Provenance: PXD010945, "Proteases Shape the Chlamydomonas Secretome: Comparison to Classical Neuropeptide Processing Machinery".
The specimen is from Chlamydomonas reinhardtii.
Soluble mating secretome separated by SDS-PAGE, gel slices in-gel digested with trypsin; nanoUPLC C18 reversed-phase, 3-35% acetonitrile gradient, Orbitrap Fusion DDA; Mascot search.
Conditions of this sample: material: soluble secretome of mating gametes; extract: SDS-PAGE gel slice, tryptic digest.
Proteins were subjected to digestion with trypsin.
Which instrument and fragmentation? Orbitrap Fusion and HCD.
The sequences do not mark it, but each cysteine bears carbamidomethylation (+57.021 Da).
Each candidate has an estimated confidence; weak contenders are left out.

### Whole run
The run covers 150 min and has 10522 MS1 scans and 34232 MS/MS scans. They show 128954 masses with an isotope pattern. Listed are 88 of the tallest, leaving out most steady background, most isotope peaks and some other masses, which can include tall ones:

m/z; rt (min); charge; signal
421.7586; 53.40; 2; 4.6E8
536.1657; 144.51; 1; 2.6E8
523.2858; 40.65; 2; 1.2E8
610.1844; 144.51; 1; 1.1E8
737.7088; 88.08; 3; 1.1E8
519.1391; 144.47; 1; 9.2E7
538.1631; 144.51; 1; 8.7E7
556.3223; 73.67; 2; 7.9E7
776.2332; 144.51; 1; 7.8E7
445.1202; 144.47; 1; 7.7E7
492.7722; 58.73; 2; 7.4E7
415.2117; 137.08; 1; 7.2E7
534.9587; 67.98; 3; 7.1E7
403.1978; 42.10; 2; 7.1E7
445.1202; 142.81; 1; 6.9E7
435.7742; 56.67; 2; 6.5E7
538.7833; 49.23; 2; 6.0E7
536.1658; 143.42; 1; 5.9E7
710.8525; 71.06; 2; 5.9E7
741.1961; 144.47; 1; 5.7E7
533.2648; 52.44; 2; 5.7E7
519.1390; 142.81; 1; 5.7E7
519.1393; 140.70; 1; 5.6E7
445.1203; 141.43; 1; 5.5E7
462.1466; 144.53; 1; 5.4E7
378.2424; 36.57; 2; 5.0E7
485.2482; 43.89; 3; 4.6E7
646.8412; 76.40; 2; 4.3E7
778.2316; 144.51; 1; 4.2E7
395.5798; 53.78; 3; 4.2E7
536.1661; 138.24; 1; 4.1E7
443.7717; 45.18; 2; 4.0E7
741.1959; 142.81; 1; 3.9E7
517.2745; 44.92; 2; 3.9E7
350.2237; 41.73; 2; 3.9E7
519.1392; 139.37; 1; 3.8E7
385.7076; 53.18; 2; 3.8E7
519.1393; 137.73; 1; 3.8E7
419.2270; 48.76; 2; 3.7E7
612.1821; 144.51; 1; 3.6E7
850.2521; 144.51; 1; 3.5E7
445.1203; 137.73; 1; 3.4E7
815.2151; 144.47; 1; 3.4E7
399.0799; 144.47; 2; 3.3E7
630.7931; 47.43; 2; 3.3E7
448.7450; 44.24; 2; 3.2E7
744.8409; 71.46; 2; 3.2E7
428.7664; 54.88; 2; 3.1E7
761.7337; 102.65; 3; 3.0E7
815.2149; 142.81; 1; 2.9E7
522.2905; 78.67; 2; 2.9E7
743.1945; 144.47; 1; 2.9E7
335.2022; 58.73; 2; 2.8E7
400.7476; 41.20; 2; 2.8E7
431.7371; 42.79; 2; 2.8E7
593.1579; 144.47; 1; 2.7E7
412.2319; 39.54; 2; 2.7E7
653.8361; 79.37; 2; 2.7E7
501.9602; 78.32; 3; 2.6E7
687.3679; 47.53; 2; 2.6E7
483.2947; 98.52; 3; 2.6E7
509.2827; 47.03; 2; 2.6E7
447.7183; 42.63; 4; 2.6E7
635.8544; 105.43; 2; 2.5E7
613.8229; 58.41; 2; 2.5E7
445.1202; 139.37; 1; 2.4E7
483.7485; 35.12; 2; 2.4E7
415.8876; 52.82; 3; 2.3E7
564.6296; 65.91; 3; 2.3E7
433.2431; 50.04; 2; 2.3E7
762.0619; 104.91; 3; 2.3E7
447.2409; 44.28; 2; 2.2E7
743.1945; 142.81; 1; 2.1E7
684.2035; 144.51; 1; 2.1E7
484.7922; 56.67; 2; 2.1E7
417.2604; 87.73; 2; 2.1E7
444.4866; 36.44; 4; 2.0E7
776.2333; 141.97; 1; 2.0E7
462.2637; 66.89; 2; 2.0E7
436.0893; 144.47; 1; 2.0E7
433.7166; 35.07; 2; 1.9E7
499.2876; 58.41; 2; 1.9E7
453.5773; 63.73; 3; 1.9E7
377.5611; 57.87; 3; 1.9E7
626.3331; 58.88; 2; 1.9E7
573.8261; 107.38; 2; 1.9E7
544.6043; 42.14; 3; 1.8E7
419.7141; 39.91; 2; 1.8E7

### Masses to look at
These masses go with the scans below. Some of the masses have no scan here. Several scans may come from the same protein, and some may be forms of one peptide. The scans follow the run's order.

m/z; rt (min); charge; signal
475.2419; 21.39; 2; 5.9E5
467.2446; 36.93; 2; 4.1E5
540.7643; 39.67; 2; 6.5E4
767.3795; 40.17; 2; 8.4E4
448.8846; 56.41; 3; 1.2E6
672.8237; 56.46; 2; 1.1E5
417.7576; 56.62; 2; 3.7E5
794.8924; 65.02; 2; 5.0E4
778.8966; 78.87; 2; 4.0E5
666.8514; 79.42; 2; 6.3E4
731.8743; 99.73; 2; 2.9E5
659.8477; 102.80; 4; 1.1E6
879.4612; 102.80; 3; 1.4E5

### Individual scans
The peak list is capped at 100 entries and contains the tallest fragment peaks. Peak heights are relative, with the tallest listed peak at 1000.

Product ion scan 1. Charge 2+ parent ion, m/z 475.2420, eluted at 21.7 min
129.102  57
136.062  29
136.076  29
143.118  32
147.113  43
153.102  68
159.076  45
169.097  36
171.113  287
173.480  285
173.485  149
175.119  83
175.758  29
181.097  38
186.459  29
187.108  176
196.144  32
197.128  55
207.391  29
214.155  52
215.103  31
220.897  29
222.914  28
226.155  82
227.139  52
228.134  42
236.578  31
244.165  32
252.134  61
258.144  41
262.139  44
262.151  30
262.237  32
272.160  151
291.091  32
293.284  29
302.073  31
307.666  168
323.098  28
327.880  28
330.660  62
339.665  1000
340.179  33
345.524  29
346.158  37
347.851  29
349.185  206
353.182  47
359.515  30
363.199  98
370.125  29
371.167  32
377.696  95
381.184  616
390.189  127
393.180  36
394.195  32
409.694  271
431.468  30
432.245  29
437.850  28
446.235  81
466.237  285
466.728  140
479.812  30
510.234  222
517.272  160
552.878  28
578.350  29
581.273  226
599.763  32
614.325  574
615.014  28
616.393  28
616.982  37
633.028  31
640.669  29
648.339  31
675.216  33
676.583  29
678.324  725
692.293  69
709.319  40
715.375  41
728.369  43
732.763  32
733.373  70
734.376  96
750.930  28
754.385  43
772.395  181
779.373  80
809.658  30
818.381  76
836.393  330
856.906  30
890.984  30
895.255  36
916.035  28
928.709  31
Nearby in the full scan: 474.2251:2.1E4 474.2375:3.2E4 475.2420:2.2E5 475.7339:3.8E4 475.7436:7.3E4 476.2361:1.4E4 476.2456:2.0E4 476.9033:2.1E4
Interpretation: IGTPAM[+15.9949]TSR - 99%
Annotation: 143.118 is a2, 153.102 is b2-18, 159.076 is int(GT), 169.097 is int(PA), 171.113 is b2, 175.119 is y1, 244.165 is a3, 262.151 is y2, 272.160 is b3, 307.666 is y6-64^2+, 330.660 is y6-18^2+, 339.665 is y6^2+, 363.199 is y3, 381.184 is y7-18^2+, 390.189 is y7^2+, 409.694 is y8-18^2+, 446.235 is y4-64, 466.237 is prec-18^2+, 466.728 is prec-17^2+, 510.234 is y4, 517.272 is y5-64, 581.273 is y5, 614.325 is y6-64, 678.324 is y6, 715.375 is y7-64, 772.395 is y8-64, 779.373 is y7, 818.381 is y8-18, 836.393 is y8

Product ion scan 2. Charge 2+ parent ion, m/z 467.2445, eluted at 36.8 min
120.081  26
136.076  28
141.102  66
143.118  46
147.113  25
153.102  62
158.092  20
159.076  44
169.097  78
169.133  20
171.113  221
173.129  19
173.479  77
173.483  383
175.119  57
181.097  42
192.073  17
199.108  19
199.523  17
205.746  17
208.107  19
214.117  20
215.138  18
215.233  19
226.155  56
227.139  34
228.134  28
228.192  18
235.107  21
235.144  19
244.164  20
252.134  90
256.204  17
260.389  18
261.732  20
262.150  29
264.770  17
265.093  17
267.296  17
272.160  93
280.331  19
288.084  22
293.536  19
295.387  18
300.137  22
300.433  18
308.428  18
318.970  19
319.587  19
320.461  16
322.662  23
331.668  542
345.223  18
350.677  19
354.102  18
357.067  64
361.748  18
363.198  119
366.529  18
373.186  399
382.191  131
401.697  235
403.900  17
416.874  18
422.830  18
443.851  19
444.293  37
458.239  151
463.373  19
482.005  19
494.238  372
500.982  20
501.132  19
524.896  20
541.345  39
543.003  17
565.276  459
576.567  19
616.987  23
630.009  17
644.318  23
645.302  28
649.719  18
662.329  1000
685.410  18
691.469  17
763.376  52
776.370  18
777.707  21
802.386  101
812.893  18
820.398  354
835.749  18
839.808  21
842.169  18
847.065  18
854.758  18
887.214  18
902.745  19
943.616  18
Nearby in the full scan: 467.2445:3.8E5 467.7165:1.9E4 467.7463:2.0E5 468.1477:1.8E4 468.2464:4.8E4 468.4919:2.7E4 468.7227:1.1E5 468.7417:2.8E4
Against scan 1, the neutral mass is about 16.00 Da lighter. Shared peaks include scan 1's b2, b3, y1, y2 and y3. Shifted by that mass, divided by the ion's charge: scan 1's y4 to 494.238, y5 to 565.276, y6 to 662.329, y6^2+ to 331.668, y7 to 763.376.
Interpretation: IGTPAMTSR - 99%
Annotation: 141.102 is int(PA-28), 143.118 is a2, 153.102 is b2-18, 158.092 is y1-17, 159.076 is int(GT), 169.097 is int(PA), 171.113 is b2, 175.119 is y1, 181.097 is int(TP-18), 199.108 is int(TP), 244.164 is a3, 262.150 is y2, 272.160 is b3, 300.137 is int(PAM), 322.662 is y6-18^2+, 331.668 is y6^2+, 363.198 is y3, 373.186 is y7-18^2+, 382.191 is y7^2+, 401.697 is y8-18^2+, 458.239 is prec-18^2+, 494.238 is y4, 565.276 is y5, 644.318 is y6-18, 645.302 is y6-17, 662.329 is y6, 763.376 is y7, 802.386 is y8-18, 820.398 is y8

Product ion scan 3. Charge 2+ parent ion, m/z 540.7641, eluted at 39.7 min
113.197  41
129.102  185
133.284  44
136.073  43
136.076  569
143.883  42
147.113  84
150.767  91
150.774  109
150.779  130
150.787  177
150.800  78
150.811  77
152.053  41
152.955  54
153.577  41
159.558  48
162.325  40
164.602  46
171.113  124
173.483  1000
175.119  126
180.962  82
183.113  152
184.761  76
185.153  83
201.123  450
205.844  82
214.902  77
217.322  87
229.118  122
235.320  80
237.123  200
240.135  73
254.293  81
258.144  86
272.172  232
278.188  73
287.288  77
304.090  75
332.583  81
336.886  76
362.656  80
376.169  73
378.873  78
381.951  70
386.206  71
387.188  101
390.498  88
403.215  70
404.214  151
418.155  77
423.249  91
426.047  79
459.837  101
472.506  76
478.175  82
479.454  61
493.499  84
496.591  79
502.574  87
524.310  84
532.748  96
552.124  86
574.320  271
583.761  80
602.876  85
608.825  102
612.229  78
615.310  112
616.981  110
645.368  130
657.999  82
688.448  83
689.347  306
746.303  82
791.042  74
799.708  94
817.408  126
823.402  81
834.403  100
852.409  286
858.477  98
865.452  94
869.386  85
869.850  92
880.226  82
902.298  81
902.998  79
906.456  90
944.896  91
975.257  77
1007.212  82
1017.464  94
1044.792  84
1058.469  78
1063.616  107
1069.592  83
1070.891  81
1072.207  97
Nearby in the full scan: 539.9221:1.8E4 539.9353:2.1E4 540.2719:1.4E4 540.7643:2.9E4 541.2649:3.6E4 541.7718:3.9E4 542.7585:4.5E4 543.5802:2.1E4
Interpretation: EVYDGIQEK - 99%
Annotation: 129.102 is y1-18, 136.076 is imm. Y, 147.113 is y1, 201.123 is a2, 229.118 is b2, 258.144 is y2-18, 386.206 is y3-18, 387.188 is y3-17, 404.214 is y3, 574.320 is y5, 689.347 is y6, 834.403 is y7-18, 852.409 is y7

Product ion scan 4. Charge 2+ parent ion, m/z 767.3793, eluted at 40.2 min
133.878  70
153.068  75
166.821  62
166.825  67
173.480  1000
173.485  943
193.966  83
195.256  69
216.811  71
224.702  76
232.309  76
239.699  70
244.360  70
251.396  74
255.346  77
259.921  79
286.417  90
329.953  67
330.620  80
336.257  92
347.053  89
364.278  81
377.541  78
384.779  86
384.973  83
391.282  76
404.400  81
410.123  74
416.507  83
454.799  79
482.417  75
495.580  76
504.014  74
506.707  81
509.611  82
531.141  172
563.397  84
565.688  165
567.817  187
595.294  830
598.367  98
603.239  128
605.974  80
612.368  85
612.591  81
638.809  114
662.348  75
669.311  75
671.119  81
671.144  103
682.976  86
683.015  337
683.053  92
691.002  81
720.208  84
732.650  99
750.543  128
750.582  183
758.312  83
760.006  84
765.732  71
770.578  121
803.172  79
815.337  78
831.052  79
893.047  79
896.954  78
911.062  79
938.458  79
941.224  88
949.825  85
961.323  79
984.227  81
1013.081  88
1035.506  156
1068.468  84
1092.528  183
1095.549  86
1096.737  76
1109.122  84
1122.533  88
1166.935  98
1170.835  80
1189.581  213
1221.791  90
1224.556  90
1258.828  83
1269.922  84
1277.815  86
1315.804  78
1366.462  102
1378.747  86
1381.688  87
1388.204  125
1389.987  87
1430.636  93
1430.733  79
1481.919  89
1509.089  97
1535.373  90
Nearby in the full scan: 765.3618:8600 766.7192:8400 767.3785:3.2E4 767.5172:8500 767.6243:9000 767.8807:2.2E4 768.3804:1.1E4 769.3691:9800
Interpretation: GLSSPGPSTSASSVGSR - 90%
Annotation: 595.294 is y13^2+, 638.809 is y14^2+, 938.458 is y10, 1035.506 is y11, 1092.528 is y12, 1189.581 is y13

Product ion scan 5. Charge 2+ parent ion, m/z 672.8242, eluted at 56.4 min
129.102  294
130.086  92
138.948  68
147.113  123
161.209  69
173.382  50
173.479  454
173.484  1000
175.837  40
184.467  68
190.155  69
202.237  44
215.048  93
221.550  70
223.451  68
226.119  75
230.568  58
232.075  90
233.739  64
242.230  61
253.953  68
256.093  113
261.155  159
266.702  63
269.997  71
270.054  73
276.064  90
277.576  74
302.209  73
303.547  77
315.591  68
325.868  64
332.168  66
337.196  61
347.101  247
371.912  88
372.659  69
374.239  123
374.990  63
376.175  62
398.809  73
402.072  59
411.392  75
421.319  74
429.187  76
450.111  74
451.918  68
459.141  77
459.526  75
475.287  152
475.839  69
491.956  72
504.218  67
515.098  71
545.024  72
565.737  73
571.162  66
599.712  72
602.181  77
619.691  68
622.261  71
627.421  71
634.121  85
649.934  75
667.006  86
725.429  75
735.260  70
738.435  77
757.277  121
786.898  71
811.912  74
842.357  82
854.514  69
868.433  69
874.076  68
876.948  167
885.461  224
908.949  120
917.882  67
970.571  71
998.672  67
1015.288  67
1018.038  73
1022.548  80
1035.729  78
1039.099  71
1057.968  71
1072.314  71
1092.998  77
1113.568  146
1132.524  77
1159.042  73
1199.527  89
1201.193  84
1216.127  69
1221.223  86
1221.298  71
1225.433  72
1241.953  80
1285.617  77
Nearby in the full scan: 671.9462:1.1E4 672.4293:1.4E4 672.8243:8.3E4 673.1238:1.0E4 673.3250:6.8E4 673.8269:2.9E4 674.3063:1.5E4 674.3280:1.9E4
Interpretation: ACDLCHITLNK - 99%
Annotation: 129.102 is y1-18, 130.086 is y1-17, 147.113 is y1, 232.075 is b2, 261.155 is y2, 347.101 is b3, 374.239 is y3, 475.287 is y4, 725.429 is y6, 757.277 is b6, 868.433 is y7-17, 885.461 is y7, 1113.568 is y9

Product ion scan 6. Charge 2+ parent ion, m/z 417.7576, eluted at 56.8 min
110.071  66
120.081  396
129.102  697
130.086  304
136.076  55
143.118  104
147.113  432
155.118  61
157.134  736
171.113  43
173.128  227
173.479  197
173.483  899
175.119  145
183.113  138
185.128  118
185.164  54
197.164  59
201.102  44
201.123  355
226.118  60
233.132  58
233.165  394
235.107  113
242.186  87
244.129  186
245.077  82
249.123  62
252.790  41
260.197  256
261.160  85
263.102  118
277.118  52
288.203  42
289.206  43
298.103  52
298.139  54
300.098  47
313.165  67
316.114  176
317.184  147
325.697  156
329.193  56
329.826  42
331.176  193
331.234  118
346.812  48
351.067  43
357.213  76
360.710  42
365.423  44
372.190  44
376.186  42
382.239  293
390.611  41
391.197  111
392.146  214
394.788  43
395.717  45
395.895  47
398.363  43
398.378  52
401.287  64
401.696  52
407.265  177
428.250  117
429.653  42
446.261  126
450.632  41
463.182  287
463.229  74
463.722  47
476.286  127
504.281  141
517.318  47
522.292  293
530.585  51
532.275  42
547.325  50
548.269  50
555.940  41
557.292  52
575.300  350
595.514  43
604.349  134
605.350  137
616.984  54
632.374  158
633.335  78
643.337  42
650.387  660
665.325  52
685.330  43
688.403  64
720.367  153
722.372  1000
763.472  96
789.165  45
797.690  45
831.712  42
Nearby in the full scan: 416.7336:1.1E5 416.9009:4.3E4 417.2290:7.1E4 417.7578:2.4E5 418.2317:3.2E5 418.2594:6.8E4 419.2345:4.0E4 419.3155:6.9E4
Interpretation: ALKDFIK - 98%
Annotation: 120.081 is imm. F, 129.102 is y1-18, 130.086 is y1-17, 147.113 is y1, 157.134 is a2, 185.128 is b2, 242.186 is y2-18, 260.197 is y2, 317.184 is y5-17^2+, 325.697 is y5^2+, 357.213 is int(LKD), 376.186 is int(DFI), 382.239 is y6^2+, 391.197 is int(KDF), 407.265 is y3, 428.250 is b4, 504.281 is y4-18, 522.292 is y4, 632.374 is y5-18, 650.387 is y5, 688.403 is b6, 763.472 is y6
Probably co-isolated: IFEDAIK, 2+, precursor 418.23. Ions: 261.160 is b2, 331.234 is y3, 446.261 is y4, 575.300 is y5, 722.372 is y6

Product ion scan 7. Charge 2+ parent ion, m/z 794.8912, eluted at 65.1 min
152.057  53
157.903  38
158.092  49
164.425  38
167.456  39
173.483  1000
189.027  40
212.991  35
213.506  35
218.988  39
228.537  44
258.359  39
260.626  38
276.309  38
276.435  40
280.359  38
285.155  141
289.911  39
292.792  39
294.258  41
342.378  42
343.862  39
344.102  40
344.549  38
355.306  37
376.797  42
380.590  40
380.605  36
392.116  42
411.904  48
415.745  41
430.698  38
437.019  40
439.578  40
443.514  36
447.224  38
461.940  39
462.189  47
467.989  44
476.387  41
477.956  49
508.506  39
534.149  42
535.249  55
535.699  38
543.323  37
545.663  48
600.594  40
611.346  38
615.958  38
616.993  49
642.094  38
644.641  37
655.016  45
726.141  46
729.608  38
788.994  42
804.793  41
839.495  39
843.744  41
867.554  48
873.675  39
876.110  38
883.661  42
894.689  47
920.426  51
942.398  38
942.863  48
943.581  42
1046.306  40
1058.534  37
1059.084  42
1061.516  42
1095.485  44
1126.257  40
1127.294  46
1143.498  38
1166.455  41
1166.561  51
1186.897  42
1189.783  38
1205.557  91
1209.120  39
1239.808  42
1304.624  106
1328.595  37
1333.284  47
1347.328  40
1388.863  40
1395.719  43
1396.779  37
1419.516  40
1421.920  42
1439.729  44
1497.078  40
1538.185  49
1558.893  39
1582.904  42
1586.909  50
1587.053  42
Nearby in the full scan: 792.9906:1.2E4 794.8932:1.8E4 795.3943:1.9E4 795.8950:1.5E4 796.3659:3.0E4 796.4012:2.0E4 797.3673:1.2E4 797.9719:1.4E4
Interpretation: NAVVGDLSAM[+31.9898]NPGGVR - 30%
Annotation: 158.092 is a2, 285.155 is b3, 920.426 is y9, 1205.557 is y12, 1304.624 is y13

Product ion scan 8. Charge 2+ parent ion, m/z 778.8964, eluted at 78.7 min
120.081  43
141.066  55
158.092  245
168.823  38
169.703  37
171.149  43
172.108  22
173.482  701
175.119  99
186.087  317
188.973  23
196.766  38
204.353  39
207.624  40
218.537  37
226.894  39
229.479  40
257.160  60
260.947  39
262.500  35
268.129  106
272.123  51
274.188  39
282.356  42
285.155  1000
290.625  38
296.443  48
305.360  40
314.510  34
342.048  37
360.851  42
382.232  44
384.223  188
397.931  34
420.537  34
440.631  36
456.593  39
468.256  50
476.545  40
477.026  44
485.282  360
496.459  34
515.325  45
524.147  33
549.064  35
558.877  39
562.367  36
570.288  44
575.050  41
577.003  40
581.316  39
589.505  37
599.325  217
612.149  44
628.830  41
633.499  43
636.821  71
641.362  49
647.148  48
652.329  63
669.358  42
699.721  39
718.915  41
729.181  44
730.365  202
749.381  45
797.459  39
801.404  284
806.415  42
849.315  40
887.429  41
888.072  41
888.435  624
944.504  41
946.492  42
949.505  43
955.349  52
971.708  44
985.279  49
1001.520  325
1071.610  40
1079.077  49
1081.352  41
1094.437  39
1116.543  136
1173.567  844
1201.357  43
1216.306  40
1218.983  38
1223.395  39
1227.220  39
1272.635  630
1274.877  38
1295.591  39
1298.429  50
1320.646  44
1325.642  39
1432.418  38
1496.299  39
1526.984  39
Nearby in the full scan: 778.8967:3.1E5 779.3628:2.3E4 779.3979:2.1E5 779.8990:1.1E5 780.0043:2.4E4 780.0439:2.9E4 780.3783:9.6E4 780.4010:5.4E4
Interpretation: NAVVGDLSAMNPGGVR - 99%
Annotation: 158.092 is a2, 175.119 is y1, 186.087 is b2, 257.160 is a3, 268.129 is b3-17, 272.123 is int(VGD), 274.188 is y2, 285.155 is b3, 384.223 is b4, 468.256 is y5-17, 485.282 is y5, 599.325 is y6, 636.821 is y13^2+, 641.362 is a7, 652.329 is b7-17, 669.358 is b7, 730.365 is y7, 801.404 is y8, 888.435 is y9, 1001.520 is y10, 1116.543 is y11, 1173.567 is y12, 1272.635 is y13

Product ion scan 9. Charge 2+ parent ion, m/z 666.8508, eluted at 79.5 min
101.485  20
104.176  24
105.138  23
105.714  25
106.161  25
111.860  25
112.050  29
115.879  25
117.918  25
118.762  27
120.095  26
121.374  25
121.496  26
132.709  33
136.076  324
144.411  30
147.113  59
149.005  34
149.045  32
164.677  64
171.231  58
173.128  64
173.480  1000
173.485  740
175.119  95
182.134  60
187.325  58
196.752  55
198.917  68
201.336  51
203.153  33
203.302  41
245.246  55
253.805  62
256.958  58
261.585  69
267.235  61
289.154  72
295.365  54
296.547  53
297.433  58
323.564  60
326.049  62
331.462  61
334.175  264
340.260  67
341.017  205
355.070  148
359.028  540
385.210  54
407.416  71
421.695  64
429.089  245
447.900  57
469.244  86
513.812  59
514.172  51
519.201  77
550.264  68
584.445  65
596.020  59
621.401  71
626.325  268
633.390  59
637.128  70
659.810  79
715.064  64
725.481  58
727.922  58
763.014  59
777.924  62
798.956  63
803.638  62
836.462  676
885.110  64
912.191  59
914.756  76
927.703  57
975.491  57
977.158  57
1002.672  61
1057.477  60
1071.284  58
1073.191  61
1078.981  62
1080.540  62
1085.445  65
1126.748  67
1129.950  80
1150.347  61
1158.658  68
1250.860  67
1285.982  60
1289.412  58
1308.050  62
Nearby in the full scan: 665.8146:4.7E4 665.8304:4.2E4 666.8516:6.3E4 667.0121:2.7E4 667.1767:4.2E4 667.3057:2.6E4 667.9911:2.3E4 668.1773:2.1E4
Interpretation: LGYYPLPAPGER - 45%
Annotation: 136.076 is imm. Y, 175.119 is y1, 334.175 is b3, 626.325 is y6, 836.462 is y8

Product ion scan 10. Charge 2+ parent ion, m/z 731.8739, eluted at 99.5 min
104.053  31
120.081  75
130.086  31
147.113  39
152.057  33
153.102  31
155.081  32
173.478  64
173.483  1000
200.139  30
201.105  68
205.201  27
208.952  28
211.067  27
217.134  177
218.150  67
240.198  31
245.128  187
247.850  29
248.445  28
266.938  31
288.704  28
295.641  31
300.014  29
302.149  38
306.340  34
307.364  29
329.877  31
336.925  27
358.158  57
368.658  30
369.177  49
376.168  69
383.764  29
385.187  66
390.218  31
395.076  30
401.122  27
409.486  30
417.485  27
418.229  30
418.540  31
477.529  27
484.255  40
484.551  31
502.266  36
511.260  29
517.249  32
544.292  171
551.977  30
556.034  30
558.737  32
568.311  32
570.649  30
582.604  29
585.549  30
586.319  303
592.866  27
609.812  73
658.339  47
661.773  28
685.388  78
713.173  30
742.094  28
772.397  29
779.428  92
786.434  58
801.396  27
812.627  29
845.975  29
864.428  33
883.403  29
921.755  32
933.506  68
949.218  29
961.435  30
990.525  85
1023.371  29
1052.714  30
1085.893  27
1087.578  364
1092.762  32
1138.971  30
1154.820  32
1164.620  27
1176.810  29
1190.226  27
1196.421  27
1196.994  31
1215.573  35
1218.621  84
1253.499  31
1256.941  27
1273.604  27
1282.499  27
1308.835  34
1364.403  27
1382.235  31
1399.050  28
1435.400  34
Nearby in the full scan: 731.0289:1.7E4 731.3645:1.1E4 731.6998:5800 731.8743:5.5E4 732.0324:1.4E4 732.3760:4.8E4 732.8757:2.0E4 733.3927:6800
Interpretation: FPMPGFTVPAAEAK - 99%
Annotation: 104.053 is imm. M, 120.081 is imm. F, 130.086 is y1-17, 147.113 is y1, 200.139 is y2-18, 217.134 is a2, 218.150 is y2, 245.128 is b2, 302.149 is int(PGF), 358.158 is b3-18, 369.177 is int(PAAE), 376.168 is b3, 418.229 is y4, 502.266 is int(PGFTV), 544.292 is y11^2+, 568.311 is y6-18, 586.319 is y6, 609.812 is y12^2+, 658.339 is y13^2+, 685.388 is y7, 786.434 is y8, 933.506 is y9, 990.525 is y10, 1087.578 is y11, 1218.621 is y12

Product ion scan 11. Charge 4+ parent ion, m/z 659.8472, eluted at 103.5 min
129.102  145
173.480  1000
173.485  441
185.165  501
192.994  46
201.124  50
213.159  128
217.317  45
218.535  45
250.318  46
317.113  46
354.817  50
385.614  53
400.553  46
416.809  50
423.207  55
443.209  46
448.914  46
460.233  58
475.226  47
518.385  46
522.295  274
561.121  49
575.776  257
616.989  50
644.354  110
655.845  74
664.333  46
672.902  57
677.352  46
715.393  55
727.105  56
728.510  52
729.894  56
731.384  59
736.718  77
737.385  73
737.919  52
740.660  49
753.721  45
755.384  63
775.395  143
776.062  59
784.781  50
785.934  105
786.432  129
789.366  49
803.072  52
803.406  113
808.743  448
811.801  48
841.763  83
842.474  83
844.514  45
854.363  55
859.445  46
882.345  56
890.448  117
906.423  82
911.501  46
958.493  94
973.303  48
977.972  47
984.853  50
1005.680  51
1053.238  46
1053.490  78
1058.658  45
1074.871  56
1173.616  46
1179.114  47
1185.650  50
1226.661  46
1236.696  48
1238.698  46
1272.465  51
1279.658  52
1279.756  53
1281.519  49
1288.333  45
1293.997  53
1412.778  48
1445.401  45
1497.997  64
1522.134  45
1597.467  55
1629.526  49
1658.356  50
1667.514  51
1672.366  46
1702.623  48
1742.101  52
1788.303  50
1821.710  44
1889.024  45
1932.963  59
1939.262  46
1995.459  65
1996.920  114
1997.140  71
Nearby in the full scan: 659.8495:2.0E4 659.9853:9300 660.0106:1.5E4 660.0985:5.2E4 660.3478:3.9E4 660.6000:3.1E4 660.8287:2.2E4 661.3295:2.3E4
Interpretation: LVTDGTDNHLILWDLRPEGVTGSK - 90%
Annotation: 129.102 is y1-18, 185.165 is a2, 213.159 is b2, 522.295 is y10^2+, 664.333 is y12-17^2+, 677.352 is y7, 736.718 is y20^3+, 785.934 is y14^2+, 786.432 is y14^2+ isotope, 808.743 is y22^3+, 841.763 is y23^3+, 842.474 is y15^2+, 1173.616 is b21^2+

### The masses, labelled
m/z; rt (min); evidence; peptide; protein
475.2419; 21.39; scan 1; IGTPAM[+15.9949]TSR; Serine hydroxymethyltransferase (A0A2K3DQH9)
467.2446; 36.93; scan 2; IGTPAMTSR; Serine hydroxymethyltransferase (A0A2K3DQH9)
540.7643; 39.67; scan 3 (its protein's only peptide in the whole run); EVYDGIQEK; NADP-dependent oxidoreductase domain-containing protein (A0A2K3D3Y6) (rests on one peptide)
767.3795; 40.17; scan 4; GLSSPGPSTSASSVGSR; D-ribulose kinase (A8I252)
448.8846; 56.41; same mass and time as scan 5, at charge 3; ACDLCHITLNK; Serine hydroxymethyltransferase (A0A2K3DQH9)
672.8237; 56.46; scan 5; ACDLCHITLNK; Serine hydroxymethyltransferase (A0A2K3DQH9)
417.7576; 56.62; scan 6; ALKDFIK; Serine hydroxymethyltransferase (A0A2K3DQH9)
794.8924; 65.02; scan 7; NAVVGDLSAM[+31.9898]NPGGVR (only a guess); Serine hydroxymethyltransferase (A0A2K3DQH9), if the peptide is right
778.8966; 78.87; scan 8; NAVVGDLSAMNPGGVR; Serine hydroxymethyltransferase (A0A2K3DQH9)
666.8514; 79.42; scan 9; LGYYPLPAPGER (only a guess); D-ribulose kinase (A8I252), if the peptide is right
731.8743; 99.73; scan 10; FPMPGFTVPAAEAK; Serine hydroxymethyltransferase (A0A2K3DQH9)
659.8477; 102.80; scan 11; LVTDGTDNHLILWDLRPEGVTGSK; Serine hydroxymethyltransferase (A0A2K3DQH9)
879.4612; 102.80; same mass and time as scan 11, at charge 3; LVTDGTDNHLILWDLRPEGVTGSK; Serine hydroxymethyltransferase (A0A2K3DQH9)

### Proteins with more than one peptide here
- Scans 1, 2, 5, 6, 8, 10 and 11: 6 peptides of Serine hydroxymethyltransferase (CHLRE_06g293950v5, A0A2K3DQH9). These scans cover residues 354-377, 381-416, 447-453 and 475-488 of its 488 residues. Scan 7 may belong here too.